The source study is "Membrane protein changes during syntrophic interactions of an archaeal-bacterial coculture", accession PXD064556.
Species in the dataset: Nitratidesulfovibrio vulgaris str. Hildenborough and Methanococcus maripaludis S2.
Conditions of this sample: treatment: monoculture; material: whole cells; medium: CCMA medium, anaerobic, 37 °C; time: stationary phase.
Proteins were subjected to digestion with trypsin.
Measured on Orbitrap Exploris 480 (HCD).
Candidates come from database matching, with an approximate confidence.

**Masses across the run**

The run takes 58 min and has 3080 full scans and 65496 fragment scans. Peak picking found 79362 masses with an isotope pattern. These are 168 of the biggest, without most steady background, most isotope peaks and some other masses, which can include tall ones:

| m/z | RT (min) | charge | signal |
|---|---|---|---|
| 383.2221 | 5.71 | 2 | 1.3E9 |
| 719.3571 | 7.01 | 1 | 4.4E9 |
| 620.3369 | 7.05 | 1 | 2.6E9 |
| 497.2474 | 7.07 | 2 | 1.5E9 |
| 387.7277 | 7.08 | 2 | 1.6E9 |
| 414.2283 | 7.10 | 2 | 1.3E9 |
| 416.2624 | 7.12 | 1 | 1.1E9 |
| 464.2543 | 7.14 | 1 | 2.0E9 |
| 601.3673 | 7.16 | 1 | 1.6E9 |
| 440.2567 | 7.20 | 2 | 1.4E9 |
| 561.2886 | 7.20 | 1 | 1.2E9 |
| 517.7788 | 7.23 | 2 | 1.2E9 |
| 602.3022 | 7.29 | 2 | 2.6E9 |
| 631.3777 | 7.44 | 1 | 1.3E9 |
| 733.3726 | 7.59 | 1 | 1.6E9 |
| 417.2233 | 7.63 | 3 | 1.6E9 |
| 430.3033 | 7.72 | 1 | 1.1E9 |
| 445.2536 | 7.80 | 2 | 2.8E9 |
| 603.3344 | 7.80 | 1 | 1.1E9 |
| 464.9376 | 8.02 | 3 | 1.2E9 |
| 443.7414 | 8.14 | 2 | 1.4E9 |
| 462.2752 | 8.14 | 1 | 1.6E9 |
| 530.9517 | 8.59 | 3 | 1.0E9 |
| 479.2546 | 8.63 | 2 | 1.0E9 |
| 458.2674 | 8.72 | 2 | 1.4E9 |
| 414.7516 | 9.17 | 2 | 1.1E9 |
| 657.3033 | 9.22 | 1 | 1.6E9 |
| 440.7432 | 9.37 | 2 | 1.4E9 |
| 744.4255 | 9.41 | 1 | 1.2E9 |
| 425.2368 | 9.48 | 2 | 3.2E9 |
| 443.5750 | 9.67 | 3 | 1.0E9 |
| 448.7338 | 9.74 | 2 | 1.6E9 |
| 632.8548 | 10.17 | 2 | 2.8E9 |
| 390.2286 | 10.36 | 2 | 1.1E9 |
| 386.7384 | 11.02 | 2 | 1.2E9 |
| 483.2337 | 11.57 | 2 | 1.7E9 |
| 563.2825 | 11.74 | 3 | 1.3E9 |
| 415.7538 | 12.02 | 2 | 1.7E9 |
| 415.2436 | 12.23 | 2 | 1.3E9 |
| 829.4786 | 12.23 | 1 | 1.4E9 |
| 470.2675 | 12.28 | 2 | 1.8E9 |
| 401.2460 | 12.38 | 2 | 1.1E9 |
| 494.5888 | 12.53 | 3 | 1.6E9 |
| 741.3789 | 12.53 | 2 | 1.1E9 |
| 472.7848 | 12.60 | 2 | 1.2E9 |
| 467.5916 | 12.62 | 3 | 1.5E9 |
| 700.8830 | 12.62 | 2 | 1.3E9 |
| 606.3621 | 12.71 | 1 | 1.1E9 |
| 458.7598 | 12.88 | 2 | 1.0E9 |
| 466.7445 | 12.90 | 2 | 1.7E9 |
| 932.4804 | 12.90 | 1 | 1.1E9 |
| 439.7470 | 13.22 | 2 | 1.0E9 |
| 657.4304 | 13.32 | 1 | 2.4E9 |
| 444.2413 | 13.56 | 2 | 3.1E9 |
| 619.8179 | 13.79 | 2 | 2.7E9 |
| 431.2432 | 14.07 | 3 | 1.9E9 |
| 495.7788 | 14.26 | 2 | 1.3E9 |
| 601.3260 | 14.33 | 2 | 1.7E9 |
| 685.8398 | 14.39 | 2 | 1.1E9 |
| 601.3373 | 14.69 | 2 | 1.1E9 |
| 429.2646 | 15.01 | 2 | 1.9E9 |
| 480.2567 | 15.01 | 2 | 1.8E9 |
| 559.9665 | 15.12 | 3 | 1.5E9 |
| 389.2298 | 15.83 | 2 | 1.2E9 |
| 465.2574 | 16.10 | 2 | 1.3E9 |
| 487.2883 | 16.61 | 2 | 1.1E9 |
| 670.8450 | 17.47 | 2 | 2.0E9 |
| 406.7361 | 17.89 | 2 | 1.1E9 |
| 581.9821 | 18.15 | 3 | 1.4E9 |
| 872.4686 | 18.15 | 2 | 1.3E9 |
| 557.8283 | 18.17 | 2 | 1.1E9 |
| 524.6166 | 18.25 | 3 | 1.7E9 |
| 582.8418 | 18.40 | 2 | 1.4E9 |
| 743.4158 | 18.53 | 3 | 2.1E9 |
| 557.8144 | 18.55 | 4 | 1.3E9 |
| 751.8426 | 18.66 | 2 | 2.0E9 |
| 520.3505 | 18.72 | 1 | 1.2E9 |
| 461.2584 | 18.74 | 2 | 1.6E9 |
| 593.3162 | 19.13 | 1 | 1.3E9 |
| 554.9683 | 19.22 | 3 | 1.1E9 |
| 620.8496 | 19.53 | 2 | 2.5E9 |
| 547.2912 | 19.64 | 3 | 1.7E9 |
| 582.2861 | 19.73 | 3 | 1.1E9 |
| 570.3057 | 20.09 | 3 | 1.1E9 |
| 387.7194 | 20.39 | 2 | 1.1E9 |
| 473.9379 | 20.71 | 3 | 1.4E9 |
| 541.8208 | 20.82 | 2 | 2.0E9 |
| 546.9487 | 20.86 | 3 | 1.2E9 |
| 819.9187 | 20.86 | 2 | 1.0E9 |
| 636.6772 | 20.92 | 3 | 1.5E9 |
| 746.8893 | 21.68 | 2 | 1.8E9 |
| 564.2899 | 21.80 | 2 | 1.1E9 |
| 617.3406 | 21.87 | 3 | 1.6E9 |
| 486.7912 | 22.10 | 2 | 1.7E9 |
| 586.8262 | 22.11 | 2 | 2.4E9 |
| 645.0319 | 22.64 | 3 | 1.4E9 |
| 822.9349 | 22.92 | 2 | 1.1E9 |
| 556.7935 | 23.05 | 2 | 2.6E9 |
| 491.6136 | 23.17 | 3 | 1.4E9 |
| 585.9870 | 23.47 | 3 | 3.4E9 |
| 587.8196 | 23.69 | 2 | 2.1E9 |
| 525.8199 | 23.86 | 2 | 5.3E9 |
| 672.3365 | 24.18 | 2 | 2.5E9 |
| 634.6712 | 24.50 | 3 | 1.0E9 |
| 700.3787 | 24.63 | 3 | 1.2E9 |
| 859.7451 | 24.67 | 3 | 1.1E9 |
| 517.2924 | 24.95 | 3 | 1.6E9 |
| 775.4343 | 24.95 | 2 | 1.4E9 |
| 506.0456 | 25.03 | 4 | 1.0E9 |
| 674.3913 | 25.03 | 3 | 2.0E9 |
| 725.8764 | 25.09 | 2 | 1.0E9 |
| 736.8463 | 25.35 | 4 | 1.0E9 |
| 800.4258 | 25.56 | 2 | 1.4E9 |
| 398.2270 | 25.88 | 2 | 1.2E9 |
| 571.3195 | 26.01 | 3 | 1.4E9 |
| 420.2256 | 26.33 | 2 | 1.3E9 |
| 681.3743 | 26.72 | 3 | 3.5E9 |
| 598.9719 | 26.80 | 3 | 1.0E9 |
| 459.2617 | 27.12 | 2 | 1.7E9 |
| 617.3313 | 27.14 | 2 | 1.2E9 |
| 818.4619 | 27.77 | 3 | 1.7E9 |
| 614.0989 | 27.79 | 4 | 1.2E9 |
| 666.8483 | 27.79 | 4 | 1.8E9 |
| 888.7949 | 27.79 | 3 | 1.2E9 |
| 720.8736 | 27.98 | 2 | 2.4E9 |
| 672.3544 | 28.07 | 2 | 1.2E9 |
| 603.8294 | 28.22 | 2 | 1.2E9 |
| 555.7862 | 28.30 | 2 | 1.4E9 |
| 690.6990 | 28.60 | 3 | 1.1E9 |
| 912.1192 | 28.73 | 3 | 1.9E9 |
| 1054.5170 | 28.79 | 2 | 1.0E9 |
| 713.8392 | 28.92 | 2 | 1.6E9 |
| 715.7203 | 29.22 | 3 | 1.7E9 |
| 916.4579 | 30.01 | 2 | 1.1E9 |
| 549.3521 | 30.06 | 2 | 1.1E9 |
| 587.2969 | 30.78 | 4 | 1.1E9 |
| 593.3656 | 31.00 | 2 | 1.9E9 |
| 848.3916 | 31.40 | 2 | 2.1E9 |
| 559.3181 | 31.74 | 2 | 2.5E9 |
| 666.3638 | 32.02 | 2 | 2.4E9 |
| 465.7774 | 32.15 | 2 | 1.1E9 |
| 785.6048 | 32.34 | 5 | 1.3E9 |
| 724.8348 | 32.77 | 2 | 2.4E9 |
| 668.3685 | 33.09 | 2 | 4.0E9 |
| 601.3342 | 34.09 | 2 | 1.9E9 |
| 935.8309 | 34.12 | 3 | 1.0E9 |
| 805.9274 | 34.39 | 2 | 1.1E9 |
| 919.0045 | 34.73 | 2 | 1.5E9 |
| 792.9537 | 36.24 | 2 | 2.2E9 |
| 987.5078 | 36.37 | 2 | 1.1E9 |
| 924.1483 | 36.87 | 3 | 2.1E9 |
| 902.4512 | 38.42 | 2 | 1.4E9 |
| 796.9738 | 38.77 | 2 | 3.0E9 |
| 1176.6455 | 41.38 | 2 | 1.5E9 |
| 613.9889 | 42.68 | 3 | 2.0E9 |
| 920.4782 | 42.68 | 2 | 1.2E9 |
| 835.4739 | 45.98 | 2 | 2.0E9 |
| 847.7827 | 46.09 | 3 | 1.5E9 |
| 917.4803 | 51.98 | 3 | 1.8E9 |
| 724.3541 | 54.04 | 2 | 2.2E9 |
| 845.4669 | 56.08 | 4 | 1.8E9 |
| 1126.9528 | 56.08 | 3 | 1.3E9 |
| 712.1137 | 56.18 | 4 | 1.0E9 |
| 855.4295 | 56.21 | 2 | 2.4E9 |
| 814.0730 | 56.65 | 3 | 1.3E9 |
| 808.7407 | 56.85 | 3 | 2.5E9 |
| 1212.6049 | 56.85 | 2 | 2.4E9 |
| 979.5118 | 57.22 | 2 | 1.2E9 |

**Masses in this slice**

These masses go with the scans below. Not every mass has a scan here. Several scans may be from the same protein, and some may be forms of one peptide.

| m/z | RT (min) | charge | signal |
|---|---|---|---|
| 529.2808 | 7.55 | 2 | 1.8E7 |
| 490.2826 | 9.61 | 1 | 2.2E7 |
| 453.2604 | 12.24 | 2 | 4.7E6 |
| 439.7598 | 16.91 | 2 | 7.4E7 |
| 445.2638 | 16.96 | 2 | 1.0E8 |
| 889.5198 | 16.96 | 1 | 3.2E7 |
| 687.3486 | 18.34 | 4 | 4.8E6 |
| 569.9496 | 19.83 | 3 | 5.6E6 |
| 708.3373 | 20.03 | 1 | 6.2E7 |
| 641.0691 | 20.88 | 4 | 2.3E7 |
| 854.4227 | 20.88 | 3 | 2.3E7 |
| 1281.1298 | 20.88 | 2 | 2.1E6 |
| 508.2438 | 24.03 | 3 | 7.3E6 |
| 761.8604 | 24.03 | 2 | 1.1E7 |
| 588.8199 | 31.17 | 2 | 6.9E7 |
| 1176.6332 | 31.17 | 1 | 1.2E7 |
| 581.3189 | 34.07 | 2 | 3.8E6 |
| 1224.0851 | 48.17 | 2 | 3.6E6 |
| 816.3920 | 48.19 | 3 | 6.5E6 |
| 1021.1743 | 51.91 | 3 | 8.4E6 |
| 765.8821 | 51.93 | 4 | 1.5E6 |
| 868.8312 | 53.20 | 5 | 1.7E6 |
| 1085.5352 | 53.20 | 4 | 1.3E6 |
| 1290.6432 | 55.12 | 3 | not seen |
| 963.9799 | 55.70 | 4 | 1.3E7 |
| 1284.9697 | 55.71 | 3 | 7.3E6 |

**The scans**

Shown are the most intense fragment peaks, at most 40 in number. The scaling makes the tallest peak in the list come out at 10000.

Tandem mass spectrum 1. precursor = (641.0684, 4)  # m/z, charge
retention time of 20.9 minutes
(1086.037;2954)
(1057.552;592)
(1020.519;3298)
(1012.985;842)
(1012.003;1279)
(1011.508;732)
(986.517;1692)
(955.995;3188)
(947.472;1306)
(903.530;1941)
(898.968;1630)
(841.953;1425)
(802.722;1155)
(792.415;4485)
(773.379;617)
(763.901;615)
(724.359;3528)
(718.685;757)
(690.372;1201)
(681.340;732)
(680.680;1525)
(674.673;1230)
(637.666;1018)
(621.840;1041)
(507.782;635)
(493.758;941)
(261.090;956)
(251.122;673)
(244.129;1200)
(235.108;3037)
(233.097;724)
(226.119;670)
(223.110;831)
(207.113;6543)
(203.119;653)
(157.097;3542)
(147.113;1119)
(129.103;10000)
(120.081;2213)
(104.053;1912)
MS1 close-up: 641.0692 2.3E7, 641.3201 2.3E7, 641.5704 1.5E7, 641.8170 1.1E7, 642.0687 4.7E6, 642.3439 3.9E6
Interpreted peaks:
y1 +K	147.113
y8	986.517
y8 2+	493.758
y9 +A	1057.552
y11 2+ +GK	621.840
y12 2+ +H	690.372
y13 2+ +F	763.901
y14 2+ +G	792.415
y15 2+ +V	841.953
y16 2+ +N	898.968
y17 2+ +N	955.995
y17 3+	637.666
y18 2+ +E	1020.519
y18 3+	680.680
y19 2+ +M	1086.037
y19 3+	724.359
y20 3+ +F	773.379
b2 +GV	157.097
b3 +S	244.129
y17-NH3 2+	947.472
y18-H2O 2+	1011.508
y18-NH3 2+	1012.003
b3-H2O	226.119
a2	129.103
internal-SF-CO	207.113
internal-ME-CO	233.097
internal-SF	235.108
internal-ME	261.090
imm M	104.053
imm F	120.081
Proposed sequence: GVSFMENNVGFHGKAPNKEELEK
Probability correct: 99%
Alternatives: none

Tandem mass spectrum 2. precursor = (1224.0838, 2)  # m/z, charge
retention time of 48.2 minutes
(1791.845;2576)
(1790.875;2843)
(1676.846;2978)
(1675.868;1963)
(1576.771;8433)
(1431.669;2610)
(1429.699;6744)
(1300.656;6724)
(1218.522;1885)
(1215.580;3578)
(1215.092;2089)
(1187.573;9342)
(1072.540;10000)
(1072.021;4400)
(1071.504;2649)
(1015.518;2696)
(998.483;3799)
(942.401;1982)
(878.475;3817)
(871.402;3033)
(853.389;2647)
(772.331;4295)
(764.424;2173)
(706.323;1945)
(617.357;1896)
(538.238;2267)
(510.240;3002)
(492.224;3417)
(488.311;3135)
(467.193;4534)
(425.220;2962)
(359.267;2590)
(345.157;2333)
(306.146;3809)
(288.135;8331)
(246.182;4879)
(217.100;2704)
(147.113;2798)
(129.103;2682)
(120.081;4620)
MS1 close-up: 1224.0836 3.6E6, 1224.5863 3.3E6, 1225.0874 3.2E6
Interpreted peaks:
y1 +K	147.113
y2 +V	246.182
y3 +I	359.267
y4 +E	488.311
y5 +E	617.357
y6 +F	764.424
y7 +N	878.475
y8 +H	1015.518
y9 +G	1072.540
y10 +D	1187.573
y11 +I	1300.656
y12 +E	1429.699
y13 +F	1576.771
y15 +DV	1790.875
y18 2+ +FGF	1071.504
b3 +FSA	306.146
b5 +FG	510.240
b7 +FD	772.331
b8 +V	871.402
y1-H2O	129.103
b2-H2O	217.100
b3-H2O	288.135
b5-H2O	492.224
b8-H2O	853.389
precursor-H2O 2+	1215.092
precursor-NH3 2+	1215.580
internal-FGFD	467.193
imm F	120.081
Proposed sequence: FSAFGFDVFEIDGHNFEEIVK
Probability correct: 99%
Alternatives: none

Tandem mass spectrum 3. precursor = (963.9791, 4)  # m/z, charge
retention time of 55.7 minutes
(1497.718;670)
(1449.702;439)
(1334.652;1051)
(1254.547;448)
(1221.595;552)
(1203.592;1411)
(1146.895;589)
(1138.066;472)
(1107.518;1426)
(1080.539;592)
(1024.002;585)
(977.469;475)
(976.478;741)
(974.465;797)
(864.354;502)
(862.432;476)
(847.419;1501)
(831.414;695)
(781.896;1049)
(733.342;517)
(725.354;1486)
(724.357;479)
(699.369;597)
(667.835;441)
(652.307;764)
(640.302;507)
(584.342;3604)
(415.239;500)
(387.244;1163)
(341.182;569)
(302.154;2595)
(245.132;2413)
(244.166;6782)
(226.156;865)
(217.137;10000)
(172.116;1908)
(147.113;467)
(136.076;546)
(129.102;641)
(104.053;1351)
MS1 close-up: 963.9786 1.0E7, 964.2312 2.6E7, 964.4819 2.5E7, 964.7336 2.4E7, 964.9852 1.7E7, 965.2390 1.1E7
Interpreted peaks:
y1 +K	147.113
y2 +P	244.166
y5 +PKD	584.342
y6 +D	699.369
y7 +Y	862.432
y8 +N	976.478
y11 +NIM	1334.652
y11 2+	667.835
y12 +Y	1497.718
y16 2+	974.465
y17 2+ +V	1024.002
y18 2+ +I	1080.539
y19 2+ +D	1138.066
y32 3+	1146.895
y34 3+ +GL	1203.592
b2 +MI	245.132
b3 +G	302.154
b4 +L	415.239
b12	1107.518
b18 2+	847.419
y1-H2O	129.102
y2-H2O	226.156
y3-H2O	341.182
y21-NH3 2+	1221.595
b16-H2O 2+	724.357
a2	217.137
a4	387.244
imm M	104.053
imm Y	136.076
Proposed sequence: MIGLAESGHPGGSLSAIDIVSSLYYNIMNYDPKDPK
Probability correct: 90%
Alternatives: none

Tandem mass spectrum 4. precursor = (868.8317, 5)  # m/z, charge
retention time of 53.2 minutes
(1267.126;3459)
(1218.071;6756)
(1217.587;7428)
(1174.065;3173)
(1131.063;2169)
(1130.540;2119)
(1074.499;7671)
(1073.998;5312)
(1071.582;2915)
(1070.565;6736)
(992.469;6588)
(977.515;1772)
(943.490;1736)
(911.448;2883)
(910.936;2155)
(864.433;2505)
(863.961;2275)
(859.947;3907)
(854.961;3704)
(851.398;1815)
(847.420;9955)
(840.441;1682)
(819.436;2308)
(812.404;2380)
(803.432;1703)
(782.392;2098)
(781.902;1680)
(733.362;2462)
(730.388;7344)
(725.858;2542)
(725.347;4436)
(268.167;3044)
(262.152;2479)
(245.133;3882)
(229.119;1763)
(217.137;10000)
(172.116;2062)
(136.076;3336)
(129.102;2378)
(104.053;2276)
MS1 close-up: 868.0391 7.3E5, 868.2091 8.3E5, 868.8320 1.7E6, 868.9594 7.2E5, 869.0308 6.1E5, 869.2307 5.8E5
Interpreted peaks:
y2 +SR	262.152
y6	730.388
y9 +PKD	1070.565
y15 2+	910.936
y16 2+ +Y	992.469
y17 2+ +Y	1073.998
y18 2+ +L	1130.540
y19 2+ +S	1174.065
y20 2+ +S	1217.587
y21 2+ +V	1267.126
b2 +MI	245.133
b16 2+	733.362
b18 2+ +ID	847.420
a2	217.137
internal-ID	229.119
imm M	104.053
imm Y	136.076
y17 2+ isotope	1074.499
Proposed sequence: MIGLAESGHPGGSLSAIDIVSSLYYNIMNYDPKDPKQDSR with an M+1 precursor
Probability correct: 90%
Alternatives: none

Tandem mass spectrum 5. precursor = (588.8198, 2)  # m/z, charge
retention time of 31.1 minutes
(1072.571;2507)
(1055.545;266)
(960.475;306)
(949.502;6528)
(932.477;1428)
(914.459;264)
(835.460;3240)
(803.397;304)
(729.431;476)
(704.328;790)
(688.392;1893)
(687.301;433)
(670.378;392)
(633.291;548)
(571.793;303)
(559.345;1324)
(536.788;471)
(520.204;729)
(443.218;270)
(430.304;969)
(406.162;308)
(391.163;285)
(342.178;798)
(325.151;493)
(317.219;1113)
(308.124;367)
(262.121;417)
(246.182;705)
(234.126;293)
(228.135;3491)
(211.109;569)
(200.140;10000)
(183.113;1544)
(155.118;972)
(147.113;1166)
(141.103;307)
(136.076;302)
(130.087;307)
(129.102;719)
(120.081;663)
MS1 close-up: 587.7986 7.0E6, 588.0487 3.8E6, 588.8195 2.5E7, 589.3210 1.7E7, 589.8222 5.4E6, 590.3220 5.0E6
Interpreted peaks:
y1 +K	147.113
y2 +V	246.182
y3 +A	317.219
y4 +L	430.304
y5 +E	559.345
y6 +E	688.392
y7 +F	835.460
y8 +N	949.502
b2 +NL	228.135
b3 +N	342.178
y1-H2O	129.102
y1-NH3	130.087
y6-H2O	670.378
y8-NH3	932.477
b2-NH3	211.109
b3-NH3	325.151
a2	200.140
internal-NF-CO	234.126
internal-NF	262.121
internal-NFE	391.163
internal-FEE	406.162
internal-EELA	443.218
internal-NFEE	520.204
imm F	120.081
Proposed sequence: NLNFEELAVK
Probability correct: 99%
Alternatives: none

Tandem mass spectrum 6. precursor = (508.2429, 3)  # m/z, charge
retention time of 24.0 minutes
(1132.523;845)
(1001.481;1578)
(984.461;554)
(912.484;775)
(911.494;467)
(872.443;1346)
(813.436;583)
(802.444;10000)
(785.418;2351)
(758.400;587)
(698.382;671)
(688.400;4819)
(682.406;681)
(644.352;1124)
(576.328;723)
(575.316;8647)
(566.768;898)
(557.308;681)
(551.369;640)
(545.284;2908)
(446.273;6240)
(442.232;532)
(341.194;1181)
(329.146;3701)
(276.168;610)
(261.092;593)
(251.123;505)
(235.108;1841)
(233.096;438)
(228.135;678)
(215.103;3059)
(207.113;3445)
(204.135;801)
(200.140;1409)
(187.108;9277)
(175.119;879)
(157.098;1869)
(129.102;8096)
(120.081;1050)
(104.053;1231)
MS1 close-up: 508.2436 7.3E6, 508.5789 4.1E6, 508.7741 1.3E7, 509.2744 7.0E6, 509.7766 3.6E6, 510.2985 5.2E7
Interpreted peaks:
y2 +GK	204.135
y3 +H	341.194
y5 +GF	545.284
y6 +V	644.352
y7 +N	758.400
y8 +N	872.443
y9 +E	1001.481
y10 +M	1132.523
y10 2+	566.768
b2 +GV	157.098
y2-NH3	187.108
y9-NH3	984.461
a2	129.102
imm M	104.053
imm F	120.081
Proposed sequence: GVSFMENNVGFHGK
Probability correct: 99%
Alternatives: none
Another precursor seems to contribute: DVNLEGITR, 2+, precursor 508.77. Ions: y1 175.119, b2 215.103, y2 276.168, b3 329.146, b4 442.232, y4 446.273, y5 575.316, y6 688.400, y7 802.444

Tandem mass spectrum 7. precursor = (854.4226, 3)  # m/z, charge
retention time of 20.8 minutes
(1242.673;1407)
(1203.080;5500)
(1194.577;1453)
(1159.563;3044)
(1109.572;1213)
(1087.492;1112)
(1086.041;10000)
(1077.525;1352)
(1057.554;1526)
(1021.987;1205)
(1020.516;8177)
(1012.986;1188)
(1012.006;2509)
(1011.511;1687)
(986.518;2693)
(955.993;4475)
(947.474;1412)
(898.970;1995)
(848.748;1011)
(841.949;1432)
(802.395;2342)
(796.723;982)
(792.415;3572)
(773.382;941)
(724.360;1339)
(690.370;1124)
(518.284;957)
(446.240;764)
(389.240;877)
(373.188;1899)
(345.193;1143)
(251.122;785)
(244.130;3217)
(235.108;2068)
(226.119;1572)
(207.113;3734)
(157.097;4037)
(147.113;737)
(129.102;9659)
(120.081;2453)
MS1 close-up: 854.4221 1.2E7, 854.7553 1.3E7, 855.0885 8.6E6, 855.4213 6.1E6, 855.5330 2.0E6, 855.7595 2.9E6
Same neutral mass as scan 1, at another charge and at about the same time. The peaks in common include that scan's y12 2+, y14 2+, y15 2+, y16 2+, y17 2+, y18 2+, y19 2+ and y20 3+.
Interpreted peaks:
y1 +K	147.113
y3 +LE	389.240
y4 +E	518.284
y8	986.518
y9 +A	1057.554
y11 +GK	1242.673
y12 2+ +H	690.370
y14 2+ +GF	792.415
y15 2+ +V	841.949
y16 2+ +N	898.970
y17 2+ +N	955.993
y18 2+ +E	1020.516
y19 2+ +M	1086.041
y20 2+ +F	1159.563
y20 3+	773.382
y21 2+ +S	1203.080
y21 3+	802.395
b2 +GV	157.097
b3 +S	244.130
y17-NH3 2+	947.474
y18-H2O 2+	1011.511
y18-NH3 2+	1012.006
y19-NH3 2+	1077.525
y21-NH3 2+	1194.577
b3-H2O	226.119
b4-H2O	373.188
a2	129.102
precursor-NH3 3+	848.748
internal-SF-CO	207.113
internal-SF	235.108
imm F	120.081
Proposed sequence: GVSFMENNVGFHGKAPNKEELEK
Probability correct: 99%
Alternatives: none

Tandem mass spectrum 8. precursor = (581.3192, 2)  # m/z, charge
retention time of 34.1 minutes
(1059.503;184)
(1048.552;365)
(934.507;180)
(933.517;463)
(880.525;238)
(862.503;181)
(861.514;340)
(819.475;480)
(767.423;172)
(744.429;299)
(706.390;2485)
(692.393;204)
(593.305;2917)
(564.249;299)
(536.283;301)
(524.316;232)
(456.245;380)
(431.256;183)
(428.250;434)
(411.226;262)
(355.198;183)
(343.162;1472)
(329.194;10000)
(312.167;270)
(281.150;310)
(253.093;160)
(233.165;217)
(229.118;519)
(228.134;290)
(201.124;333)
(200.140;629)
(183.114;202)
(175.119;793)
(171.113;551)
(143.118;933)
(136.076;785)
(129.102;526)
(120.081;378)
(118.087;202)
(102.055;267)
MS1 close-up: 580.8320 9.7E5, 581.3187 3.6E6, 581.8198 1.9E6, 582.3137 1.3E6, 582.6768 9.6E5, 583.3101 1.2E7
Interpreted peaks:
y1 +R	175.119
y4 +FVD	536.283
y5 +G	593.305
y6 +I	706.390
y7 +L	819.475
y8 +N	933.517
y9 +D	1048.552
b2 +LD	229.118
b3 +N	343.162
b4 +L	456.245
a2	201.124
a4	428.250
imm F	120.081
Proposed sequence: LDNLIGFVDR
Probability correct: 99%
Alternatives: none

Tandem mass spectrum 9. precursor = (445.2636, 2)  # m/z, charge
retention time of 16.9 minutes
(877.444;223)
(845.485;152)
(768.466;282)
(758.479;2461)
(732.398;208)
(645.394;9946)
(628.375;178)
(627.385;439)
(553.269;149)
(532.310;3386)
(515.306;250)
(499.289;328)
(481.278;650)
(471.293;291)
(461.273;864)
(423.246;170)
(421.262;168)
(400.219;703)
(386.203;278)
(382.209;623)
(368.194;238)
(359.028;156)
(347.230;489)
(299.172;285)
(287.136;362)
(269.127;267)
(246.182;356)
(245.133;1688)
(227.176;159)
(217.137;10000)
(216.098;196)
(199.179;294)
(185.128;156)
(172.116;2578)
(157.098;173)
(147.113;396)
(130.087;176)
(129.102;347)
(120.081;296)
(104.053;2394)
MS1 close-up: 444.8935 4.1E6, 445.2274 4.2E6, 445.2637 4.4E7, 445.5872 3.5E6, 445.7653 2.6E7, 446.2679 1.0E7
Interpreted peaks:
y1 +K	147.113
y2 +V	246.182
y3 +T	347.230
y4 +N	461.273
y5 +A	532.310
y6 +I	645.394
y7 +I	758.479
b2 +MI	245.133
y1-H2O	129.102
y1-NH3	130.087
y6-H2O	627.385
y6-NH3	628.375
a2	217.137
internal-IA	185.128
internal-II-CO	199.179
internal-NT	216.098
internal-II	227.176
internal-ANT-H2O	269.127
internal-ANT	287.136
internal-IAN	299.172
internal-ANTV	386.203
internal-IANT	400.219
imm M	104.053
Proposed sequence: MIIANTVK
Probability correct: 99%
Alternatives: none

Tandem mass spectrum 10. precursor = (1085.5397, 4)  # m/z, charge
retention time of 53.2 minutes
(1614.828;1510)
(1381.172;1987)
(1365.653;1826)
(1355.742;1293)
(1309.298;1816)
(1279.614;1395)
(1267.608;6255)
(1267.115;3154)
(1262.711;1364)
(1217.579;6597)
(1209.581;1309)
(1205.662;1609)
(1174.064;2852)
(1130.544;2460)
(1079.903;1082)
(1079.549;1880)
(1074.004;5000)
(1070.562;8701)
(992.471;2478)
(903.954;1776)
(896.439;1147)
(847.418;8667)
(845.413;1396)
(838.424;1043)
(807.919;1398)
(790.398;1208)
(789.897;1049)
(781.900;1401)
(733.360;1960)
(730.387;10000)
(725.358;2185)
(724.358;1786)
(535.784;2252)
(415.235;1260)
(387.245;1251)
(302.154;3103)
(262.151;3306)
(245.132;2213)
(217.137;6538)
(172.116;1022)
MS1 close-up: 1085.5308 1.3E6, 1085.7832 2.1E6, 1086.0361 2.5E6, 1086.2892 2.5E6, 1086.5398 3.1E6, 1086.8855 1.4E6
Relative to scan 3, the neutral mass is about 486.24 Da heavier. Shared peaks include scan 3's b2, b3, b4 and b18 2+. Moved by the same mass, divided by the ion's charge: that scan's y5 to 1070.562 (y9 here), y16 2+ to 1217.579 (y20 2+ here), y17 2+ to 1267.115 (y21 2+ here), y19 2+ to 1381.172 (y23 2+ here), y34 3+ to 1365.653 (y38 3+ here).
Interpreted peaks:
y2 +SR	262.151
y6	730.387
y7 +D	845.413
y9 +PK	1070.562
y9 2+	535.784
y16 2+	992.471
y17 2+ +Y	1074.004
y18 2+ +L	1130.544
y19 2+ +S	1174.064
y20 2+ +S	1217.579
y21 2+ +V	1267.115
y23 2+ +DI	1381.172
y38 3+	1365.653
b2 +MI	245.132
b3 +G	302.154
b4 +L	415.235
b9	896.439
b16 2+	733.360
b17 2+ +I	789.897
b18 2+ +D	847.418
b19 2+ +I	903.954
b16-H2O 2+	724.358
b18-H2O 2+	838.424
a2	217.137
a4	387.245
b17 2+ isotope	790.398
y21 2+ isotope	1267.608
Proposed sequence: MIGLAESGHPGGSLSAIDIVSSLYYNIMNYDPKDPKQDSR
Probability correct: 90%
Alternatives: none

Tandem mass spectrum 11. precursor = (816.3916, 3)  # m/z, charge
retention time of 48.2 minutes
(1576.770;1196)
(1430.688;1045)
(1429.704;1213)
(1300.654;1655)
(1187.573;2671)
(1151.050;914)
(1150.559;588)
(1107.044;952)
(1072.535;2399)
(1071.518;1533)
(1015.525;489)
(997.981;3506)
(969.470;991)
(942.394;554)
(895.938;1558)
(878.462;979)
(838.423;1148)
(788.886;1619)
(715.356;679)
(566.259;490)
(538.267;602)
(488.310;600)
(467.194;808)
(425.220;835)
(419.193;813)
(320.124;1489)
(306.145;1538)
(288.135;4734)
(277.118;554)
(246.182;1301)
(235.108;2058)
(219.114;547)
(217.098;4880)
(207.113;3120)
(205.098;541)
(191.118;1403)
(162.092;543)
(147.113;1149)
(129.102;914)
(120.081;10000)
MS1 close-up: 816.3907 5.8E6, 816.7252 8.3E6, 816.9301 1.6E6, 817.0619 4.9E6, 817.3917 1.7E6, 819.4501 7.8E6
The same neutral mass as scan 2, in a different charge state and at about the same time. Shared peaks include that scan's y7, y8, y9, y10, y11, y12, y13 and y18 2+.
Interpreted peaks:
y1 +K	147.113
y2 +V	246.182
y4 +EI	488.310
y7 +NFE	878.462
y8 +H	1015.525
y9 +G	1072.535
y10 +D	1187.573
y11 +I	1300.654
y12 +E	1429.704
y12 2+	715.356
y13 +F	1576.770
y13 2+	788.886
y14 2+ +V	838.423
y15 2+ +D	895.938
y16 2+ +F	969.470
y17 2+ +G	997.981
y18 2+ +F	1071.518
y19 2+ +A	1107.044
y20 2+ +S	1150.559
b2 +FS	235.108
b3 +A	306.145
y1-H2O	129.102
b2-H2O	217.098
b3-H2O	288.135
a2	207.113
internal-AF-CO	191.118
internal-FG	205.098
internal-AF	219.114
internal-FE	277.118
internal-GFD	320.124
internal-GFDV	419.193
internal-FGFD	467.194
imm F	120.081
Proposed sequence: FSAFGFDVFEIDGHNFEEIVK
Probability correct: 99%
Alternatives: none

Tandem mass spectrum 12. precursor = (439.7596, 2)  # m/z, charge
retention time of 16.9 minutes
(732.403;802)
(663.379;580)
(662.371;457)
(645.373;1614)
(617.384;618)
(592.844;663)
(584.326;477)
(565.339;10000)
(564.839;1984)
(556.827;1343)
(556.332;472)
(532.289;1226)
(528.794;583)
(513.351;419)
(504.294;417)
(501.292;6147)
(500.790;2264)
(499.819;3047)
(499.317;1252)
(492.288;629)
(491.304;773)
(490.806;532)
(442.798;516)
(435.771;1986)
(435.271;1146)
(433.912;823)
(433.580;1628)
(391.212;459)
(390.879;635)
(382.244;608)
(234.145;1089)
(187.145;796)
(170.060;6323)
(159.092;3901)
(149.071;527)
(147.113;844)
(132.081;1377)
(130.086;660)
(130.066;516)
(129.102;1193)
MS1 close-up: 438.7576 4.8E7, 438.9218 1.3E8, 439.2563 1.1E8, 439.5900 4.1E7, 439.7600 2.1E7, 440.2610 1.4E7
Interpreted peaks:
y1 +K	147.113
y2 +S	234.145
y6 2+	382.244
b4	532.289
b5 +L	645.373
b6 +S	732.403
y1-H2O	129.102
y1-NH3	130.086
a3	391.212
a4	504.294
Proposed sequence: DRFILSK
Probability correct: 70%
Alternatives: none

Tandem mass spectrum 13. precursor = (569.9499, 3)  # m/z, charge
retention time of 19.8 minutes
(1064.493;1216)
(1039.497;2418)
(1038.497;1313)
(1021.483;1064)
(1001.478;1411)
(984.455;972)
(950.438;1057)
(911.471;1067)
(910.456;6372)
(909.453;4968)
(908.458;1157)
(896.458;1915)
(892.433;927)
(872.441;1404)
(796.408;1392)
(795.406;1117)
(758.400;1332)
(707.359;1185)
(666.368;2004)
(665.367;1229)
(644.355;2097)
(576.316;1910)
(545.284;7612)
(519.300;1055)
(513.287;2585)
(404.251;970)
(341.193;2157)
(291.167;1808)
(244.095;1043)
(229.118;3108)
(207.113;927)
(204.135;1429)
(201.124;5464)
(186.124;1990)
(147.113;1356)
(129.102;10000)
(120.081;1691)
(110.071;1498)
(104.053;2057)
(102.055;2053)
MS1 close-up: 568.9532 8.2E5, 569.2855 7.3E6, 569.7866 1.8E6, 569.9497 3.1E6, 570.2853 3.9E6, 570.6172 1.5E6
Against scan 6, the neutral mass is about 185.12 Da heavier. The peaks in common include scan 6's y2, y3, y5, y6, y7, y8 and y9.
Interpreted peaks:
y1 +K	147.113
y2 +G	204.135
y3 +H	341.193
y5 +GF	545.284
y6 +V	644.355
y7 +N	758.400
y8 +N	872.441
y9 +E	1001.478
b2 +GK	186.124
b6	576.316
b7 +M	707.359
b9 +EN	950.438
b10 +N	1064.493
y1-H2O	129.102
y9-NH3	984.455
imm E	102.055
imm M	104.053
imm H	110.071
imm F	120.081
Proposed sequence: GKGVSFMENNVGFHGK
Probability correct: 99%
Alternatives: none

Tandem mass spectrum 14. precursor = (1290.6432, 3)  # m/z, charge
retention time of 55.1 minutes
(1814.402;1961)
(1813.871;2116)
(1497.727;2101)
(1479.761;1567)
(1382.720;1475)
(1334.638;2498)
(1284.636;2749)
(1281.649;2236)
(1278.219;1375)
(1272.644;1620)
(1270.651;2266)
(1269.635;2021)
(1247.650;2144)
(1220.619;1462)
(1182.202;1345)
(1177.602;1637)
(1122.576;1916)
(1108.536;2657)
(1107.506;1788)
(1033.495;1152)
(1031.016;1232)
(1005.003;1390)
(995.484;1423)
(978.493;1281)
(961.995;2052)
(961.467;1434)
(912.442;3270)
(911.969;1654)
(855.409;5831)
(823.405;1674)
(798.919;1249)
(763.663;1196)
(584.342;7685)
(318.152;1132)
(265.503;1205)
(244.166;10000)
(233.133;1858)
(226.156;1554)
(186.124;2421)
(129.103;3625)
Interpreted peaks:
y2 +PK	244.166
y5 +PKD	584.342
y9	1107.506
y10 +I	1220.619
y11 +N	1334.638
y12 +Y	1497.727
b3 +M(+15.99)IG	318.152
b9	912.442
b18 2+	855.409
b19 2+ +I	911.969
b21 2+ +VS	1005.003
y1-H2O	129.103
y2-H2O	226.156
b24-H2O 2+	1177.602
a2	233.133
precursor-NH3 3+	1284.636
Proposed sequence: M(+15.99)IGLAESGHPGGSLSAIDIVSSLYYNIMNYDPKDPK with an M+1 precursor
Probability correct: 80%
Alternatives: none

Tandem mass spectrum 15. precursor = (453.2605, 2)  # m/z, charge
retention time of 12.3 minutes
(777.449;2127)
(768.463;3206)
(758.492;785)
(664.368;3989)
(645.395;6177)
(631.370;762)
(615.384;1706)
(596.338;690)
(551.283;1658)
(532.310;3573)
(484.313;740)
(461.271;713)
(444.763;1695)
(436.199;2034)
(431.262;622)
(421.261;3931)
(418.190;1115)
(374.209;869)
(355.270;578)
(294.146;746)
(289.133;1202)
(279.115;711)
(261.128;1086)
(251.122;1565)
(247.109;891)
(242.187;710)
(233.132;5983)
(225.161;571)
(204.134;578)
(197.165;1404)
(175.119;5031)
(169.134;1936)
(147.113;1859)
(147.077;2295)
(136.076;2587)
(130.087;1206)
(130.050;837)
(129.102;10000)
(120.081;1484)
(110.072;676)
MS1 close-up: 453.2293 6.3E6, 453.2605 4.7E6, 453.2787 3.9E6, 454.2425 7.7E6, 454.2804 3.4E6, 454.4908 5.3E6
Compared with scan 9, the neutral mass is about 15.99 Da heavier. Shared peaks include that scan's y1, y4, y5 and y6. Shifted by that mass: scan 9's b2 to 261.128.
Interpreted peaks:
y1 +K	147.113
y4 +NTV	461.271
y5 +A	532.310
y6 +I	645.395
b2 +M(+15.99)I	261.128
b3 +I	374.209
y1-H2O	129.102
y1-NH3	130.087
b6-CH4SO	596.338
a2	233.132
precursor-CH4SO 2+	421.261
Proposed sequence: M(+15.99)IIANTVK
Probability correct: 99%
Alternatives: none

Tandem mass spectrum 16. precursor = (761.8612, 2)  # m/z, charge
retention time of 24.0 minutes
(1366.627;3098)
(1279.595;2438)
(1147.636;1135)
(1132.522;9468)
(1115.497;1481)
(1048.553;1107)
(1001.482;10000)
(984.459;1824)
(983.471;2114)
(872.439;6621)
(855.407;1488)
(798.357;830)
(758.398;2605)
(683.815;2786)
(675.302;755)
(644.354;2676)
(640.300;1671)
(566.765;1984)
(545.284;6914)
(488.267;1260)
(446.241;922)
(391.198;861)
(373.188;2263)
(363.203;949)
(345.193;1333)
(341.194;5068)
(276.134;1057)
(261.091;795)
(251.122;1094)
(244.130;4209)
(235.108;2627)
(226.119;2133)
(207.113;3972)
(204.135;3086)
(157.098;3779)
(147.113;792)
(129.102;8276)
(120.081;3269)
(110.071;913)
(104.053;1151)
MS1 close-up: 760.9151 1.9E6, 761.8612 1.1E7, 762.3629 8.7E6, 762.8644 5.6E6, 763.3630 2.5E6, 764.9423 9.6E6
The same neutral mass as scan 6, in a different charge state and at about the same time. The peaks in common include that scan's y3, y5, y6, y7, y8, y9, y10 and y10 2+.
Interpreted peaks:
y1 +K	147.113
y2 +G	204.135
y3 +H	341.194
y4 +F	488.267
y5 +G	545.284
y6 +V	644.354
y7 +N	758.398
y8 +N	872.439
y9 +E	1001.482
y10 +M	1132.522
y10 2+	566.765
y11 +F	1279.595
y11 2+	640.300
y12 +S	1366.627
y12 2+	683.815
b2 +GV	157.098
b3 +S	244.130
b4 +F	391.198
y8-NH3	855.407
y9-H2O	983.471
y9-NH3	984.459
y10-NH3	1115.497
y12-NH3 2+	675.302
b3-H2O	226.119
b4-H2O	373.188
a2	129.102
a4	363.203
internal-SF-CO	207.113
internal-SF	235.108
internal-ME	261.091
imm M	104.053
imm H	110.071
imm F	120.081
Proposed sequence: GVSFMENNVGFHGK
Probability correct: 99%
Alternatives: none

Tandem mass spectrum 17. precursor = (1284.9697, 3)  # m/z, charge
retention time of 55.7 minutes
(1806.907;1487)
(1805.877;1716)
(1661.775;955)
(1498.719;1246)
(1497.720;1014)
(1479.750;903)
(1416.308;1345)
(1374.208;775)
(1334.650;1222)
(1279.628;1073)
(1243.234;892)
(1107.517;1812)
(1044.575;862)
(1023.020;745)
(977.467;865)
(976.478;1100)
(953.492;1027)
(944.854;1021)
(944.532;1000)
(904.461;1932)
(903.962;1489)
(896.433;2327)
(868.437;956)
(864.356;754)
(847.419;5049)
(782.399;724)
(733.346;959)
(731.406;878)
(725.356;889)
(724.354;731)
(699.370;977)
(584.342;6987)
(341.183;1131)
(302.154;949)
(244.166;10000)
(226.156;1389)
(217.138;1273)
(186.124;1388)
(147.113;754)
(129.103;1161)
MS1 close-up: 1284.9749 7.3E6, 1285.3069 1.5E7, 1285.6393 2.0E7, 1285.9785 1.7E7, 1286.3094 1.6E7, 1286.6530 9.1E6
The same neutral mass as scan 3, at another charge and at about the same time. Recurring here: scan 3's b18 2+, y1, y2, y5, y6, y8, y11 and y12.
Interpreted peaks:
y1 +K	147.113
y2 +P	244.166
y5 +PKD	584.342
y6 +D	699.370
y8 +NY	976.478
y11 +NIM	1334.650
y12 +Y	1497.720
b3 +MIG	302.154
b9	896.433
b18 2+	847.419
b19 +I	1806.907
b19 2+	903.962
b20 2+ +V	953.492
y1-H2O	129.103
y2-H2O	226.156
y3-H2O	341.183
b16-H2O 2+	724.354
a2	217.138
a9	868.437
b19 2+ isotope	904.461
y12 isotope	1498.719
Proposed sequence: MIGLAESGHPGGSLSAIDIVSSLYYNIMNYDPKDPK
Probability correct: 90%
Alternatives: none

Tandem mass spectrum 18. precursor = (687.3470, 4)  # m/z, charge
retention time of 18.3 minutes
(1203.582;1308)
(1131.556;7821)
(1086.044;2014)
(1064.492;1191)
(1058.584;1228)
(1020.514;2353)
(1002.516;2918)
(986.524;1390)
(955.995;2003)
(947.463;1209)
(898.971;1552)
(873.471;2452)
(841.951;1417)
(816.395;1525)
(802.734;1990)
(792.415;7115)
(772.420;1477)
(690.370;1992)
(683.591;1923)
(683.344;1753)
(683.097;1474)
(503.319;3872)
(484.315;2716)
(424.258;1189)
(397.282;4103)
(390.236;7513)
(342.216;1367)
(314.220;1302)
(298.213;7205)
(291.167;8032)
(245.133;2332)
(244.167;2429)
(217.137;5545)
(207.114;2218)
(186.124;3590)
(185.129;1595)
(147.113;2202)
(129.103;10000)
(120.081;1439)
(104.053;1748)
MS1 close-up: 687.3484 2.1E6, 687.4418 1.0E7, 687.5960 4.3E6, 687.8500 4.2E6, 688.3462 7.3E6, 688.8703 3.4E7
Compared with scan 7, the neutral mass is about 185.11 Da heavier. The peaks in common include scan 7's y8, y12 2+, y14 2+, y15 2+, y16 2+, y17 2+, y18 2+ and y19 2+. Moved by the same mass: that scan's b2 to 342.216 (b4 here).
Interpreted peaks:
y1 +K	147.113
y8	986.524
y12 2+	690.370
y14 2+ +GF	792.415
y15 2+ +V	841.951
y16 2+ +N	898.971
y17 2+ +N	955.995
y18 2+ +E	1020.514
y19 2+ +M	1086.044
b2 +GK	186.124
b4 +GV	342.216
b10	1064.492
y1-H2O	129.103
a4	314.220
precursor-NH3 4+	683.097
imm M	104.053
imm F	120.081
precursor-NH3 4+ isotope	683.344
precursor-NH3 4+ 2nd isotope	683.591
Proposed sequence: GKGVSFMENNVGFHGKAPNKEELEK
Probability correct: 90%
Alternatives: none
Another precursor seems to contribute: MIEETAQIESPK, 2+, precursor 688.34. Ions: y2 244.167, b2 245.133, y7 772.420, y8 873.471, y9 1002.516, y10 1131.556

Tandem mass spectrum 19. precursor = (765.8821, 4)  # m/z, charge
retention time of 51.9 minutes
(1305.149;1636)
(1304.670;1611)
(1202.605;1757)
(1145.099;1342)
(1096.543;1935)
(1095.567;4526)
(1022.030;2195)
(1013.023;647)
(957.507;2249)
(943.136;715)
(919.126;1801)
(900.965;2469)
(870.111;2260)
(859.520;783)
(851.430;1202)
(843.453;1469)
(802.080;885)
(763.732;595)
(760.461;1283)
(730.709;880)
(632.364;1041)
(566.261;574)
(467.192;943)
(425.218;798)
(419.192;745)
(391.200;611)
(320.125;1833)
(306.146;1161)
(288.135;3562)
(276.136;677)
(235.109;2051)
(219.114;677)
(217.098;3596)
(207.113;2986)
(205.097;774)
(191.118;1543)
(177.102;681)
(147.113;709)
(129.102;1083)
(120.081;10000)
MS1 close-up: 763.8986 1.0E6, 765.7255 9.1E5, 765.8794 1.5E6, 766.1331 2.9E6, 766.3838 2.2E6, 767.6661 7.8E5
Relative to scan 2, this peptide measures about 613.35 Da heavier. Shared peaks include scan 2's b3 and y1. Moved by the same mass: that scan's y2 to 859.520 (y8 here).
Interpreted peaks:
y1 +K	147.113
y6	632.364
y7 +K	760.461
y8 +V	859.520
y15 2+	843.453
y16 2+ +D	900.965
y17 2+ +I	957.507
y18 2+ +E	1022.030
y19 2+ +F	1095.567
y19 3+	730.709
y20 2+ +V	1145.099
y20 3+	763.732
y21 2+ +D	1202.605
y21 3+	802.080
y23 2+ +GF	1304.670
y23 3+	870.111
y24 3+ +F	919.126
b2 +FS	235.109
b3 +A	306.146
y1-H2O	129.102
y18-H2O 2+	1013.023
b2-H2O	217.098
b3-H2O	288.135
a2	207.113
internal-FG-CO	177.102
internal-AF-CO	191.118
internal-FG	205.097
internal-AF	219.114
internal-AFG	276.136
internal-GFD	320.125
internal-GFDV	419.192
internal-FGFD	467.192
imm F	120.081
Proposed sequence: FSAFGFDVFEIDGHNFEEIVKTAELAK
Probability correct: 99%
Alternatives: none

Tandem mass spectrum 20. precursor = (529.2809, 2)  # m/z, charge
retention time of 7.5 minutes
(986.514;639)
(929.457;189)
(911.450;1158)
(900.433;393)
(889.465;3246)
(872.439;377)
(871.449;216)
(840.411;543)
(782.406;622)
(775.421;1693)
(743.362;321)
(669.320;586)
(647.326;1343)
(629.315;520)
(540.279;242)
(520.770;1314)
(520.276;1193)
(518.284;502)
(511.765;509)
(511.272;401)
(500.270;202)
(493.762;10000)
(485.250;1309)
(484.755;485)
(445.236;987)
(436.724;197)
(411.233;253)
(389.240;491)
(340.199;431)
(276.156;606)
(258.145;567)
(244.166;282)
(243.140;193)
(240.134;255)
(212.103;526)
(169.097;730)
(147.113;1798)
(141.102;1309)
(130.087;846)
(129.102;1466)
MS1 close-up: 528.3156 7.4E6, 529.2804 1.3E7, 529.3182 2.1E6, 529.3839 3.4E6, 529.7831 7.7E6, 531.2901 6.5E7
Relative to scan 1, the neutral mass is about 1503.70 Da lighter. Shared peaks include scan 1's y1, y8 and y8 2+.
Interpreted peaks:
y1 +K	147.113
y2 +E	276.156
y3 +L	389.240
y4 +E	518.284
y5 +E	647.326
y6 +K	775.421
y7 +N	889.465
y7 2+	445.236
y8 +P	986.514
y8 2+	493.762
b2 +AP	169.097
b4 +NK	411.233
b5 +E	540.279
b6 +E	669.320
b7 +L	782.406
b8 +E	911.450
y1-H2O	129.102
y1-NH3	130.087
y2-H2O	258.145
y4-H2O	500.270
y5-H2O	629.315
y7-H2O	871.449
y7-NH3	872.439
y7-NH3 2+	436.724
y8-H2O 2+	484.755
y8-NH3 2+	485.250
a2	141.102
precursor-H2O 2+	520.276
precursor-NH3 2+	520.770
internal-PN	212.103
internal-PNK	340.199
Proposed sequence: APNKEELEK
Probability correct: 99%
Alternatives: none

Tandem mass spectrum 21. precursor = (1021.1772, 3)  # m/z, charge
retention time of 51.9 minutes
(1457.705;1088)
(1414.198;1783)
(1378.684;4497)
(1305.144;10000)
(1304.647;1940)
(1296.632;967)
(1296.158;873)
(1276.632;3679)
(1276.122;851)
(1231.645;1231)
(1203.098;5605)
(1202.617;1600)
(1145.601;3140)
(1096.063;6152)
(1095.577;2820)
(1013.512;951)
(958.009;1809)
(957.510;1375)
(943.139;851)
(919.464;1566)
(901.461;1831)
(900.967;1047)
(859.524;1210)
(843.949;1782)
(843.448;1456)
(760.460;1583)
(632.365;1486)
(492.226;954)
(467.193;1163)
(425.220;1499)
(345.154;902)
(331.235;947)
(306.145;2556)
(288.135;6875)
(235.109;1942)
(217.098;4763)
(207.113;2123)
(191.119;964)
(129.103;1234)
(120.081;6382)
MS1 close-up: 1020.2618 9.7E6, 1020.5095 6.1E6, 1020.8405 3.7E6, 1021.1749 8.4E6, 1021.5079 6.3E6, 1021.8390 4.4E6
Against scan 19, the neutral mass is about 1.01 Da heavier. The peaks in common include scan 19's b2, b3, y6, y7 and y8. Shifted by that mass, divided by the ion's charge: scan 19's y15 2+ to 843.949, y16 2+ to 901.461, y17 2+ to 958.009, y19 2+ to 1096.063, y20 2+ to 1145.601.
Interpreted peaks:
y3 +LAK	331.235
y6 +TAE	632.365
y7 +K	760.460
y8 +V	859.524
y15 2+	843.949
y16 2+ +D	901.461
y17 2+ +I	958.009
y19 2+ +FE	1096.063
y20 2+ +V	1145.601
y21 2+ +D	1203.098
y22 2+ +F	1276.632
y23 2+ +G	1305.144
y24 2+ +F	1378.684
y25 2+ +A	1414.198
y25 3+	943.139
y26 2+ +S	1457.705
b2 +FS	235.109
b3 +A	306.145
y1-H2O	129.103
y18-H2O 2+	1013.512
y23-H2O 2+	1296.158
y23-NH3 2+	1296.632
b2-H2O	217.098
b3-H2O	288.135
b5-H2O	492.226
a2	207.113
internal-FGFD	467.193
imm F	120.081
Proposed sequence: FSAFGFDVFEIDGHN(+0.98)FEEIVKTAELAK
Probability correct: 85%
Alternatives: none

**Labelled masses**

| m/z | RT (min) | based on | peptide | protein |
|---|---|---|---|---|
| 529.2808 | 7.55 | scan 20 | APNKEELEK | Transketolase, N terminal half (Q6LY76) |
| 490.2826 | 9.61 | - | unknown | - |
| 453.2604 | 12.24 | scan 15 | M(+15.99)IIANTVK | Transketolase, N terminal half (Q6LY76) |
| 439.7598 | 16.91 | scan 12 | DRFILSK (uncertain) | Transketolase, N terminal half (Q6LY76), if the peptide is right |
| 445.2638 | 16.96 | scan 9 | MIIANTVK | Transketolase, N terminal half (Q6LY76) |
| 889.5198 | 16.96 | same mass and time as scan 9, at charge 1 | MIIANTVK | Transketolase, N terminal half (Q6LY76) |
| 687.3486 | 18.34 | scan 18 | GKGVSFMENNVGFHGKAPNKEELEK | Transketolase, N terminal half (Q6LY76) |
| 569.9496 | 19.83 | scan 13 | GKGVSFMENNVGFHGK | Transketolase, N terminal half (Q6LY76) |
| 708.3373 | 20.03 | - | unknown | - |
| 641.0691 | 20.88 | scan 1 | GVSFMENNVGFHGKAPNKEELEK | Transketolase, N terminal half (Q6LY76) |
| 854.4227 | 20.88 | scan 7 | GVSFMENNVGFHGKAPNKEELEK | Transketolase, N terminal half (Q6LY76) |
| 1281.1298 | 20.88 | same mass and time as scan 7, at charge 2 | GVSFMENNVGFHGKAPNKEELEK | Transketolase, N terminal half (Q6LY76) |
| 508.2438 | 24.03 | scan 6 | GVSFMENNVGFHGK | Transketolase, N terminal half (Q6LY76) |
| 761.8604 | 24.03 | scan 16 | GVSFMENNVGFHGK | Transketolase, N terminal half (Q6LY76) |
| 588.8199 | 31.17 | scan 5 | NLNFEELAVK | Transketolase, N terminal half (Q6LY76) |
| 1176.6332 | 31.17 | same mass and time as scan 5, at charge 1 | NLNFEELAVK | Transketolase, N terminal half (Q6LY76) |
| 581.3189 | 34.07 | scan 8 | LDNLIGFVDR | Transketolase, N terminal half (Q6LY76) |
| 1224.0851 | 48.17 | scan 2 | FSAFGFDVFEIDGHNFEEIVK | Transketolase, N terminal half (Q6LY76) |
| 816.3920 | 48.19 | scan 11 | FSAFGFDVFEIDGHNFEEIVK | Transketolase, N terminal half (Q6LY76) |
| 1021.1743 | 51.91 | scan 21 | FSAFGFDVFEIDGHN(+0.98)FEEIVKTAELAK | Transketolase, N terminal half (Q6LY76) |
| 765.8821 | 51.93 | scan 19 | FSAFGFDVFEIDGHNFEEIVKTAELAK | Transketolase, N terminal half (Q6LY76) |
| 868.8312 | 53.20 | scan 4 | MIGLAESGHPGGSLSAIDIVSSLYYNIMNYDPKDPKQDSR with an M+1 precursor | Transketolase, N terminal half (Q6LY76) |
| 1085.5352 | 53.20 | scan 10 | MIGLAESGHPGGSLSAIDIVSSLYYNIMNYDPKDPKQDSR | Transketolase, N terminal half (Q6LY76) |
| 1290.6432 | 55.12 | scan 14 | M(+15.99)IGLAESGHPGGSLSAIDIVSSLYYNIMNYDPKDPK with an M+1 precursor (uncertain) | Transketolase, N terminal half (Q6LY76), if the peptide is right |
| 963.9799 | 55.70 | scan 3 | MIGLAESGHPGGSLSAIDIVSSLYYNIMNYDPKDPK | Transketolase, N terminal half (Q6LY76) |
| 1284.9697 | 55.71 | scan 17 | MIGLAESGHPGGSLSAIDIVSSLYYNIMNYDPKDPK | Transketolase, N terminal half (Q6LY76) |

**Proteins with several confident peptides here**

- Scans 1, 2, 3, 4, 5, 6, 7, 8, 9, 10, 11, 13, 15, 16, 17, 18, 19, 20 and 21: 12 peptides of Transketolase, N terminal half (MMP1115, Q6LY76). These scans cover residues 6-15, 26-65, 171-180, 202-228 and 237-269 of its 275 residues. Scans 12 and 14 may belong here too.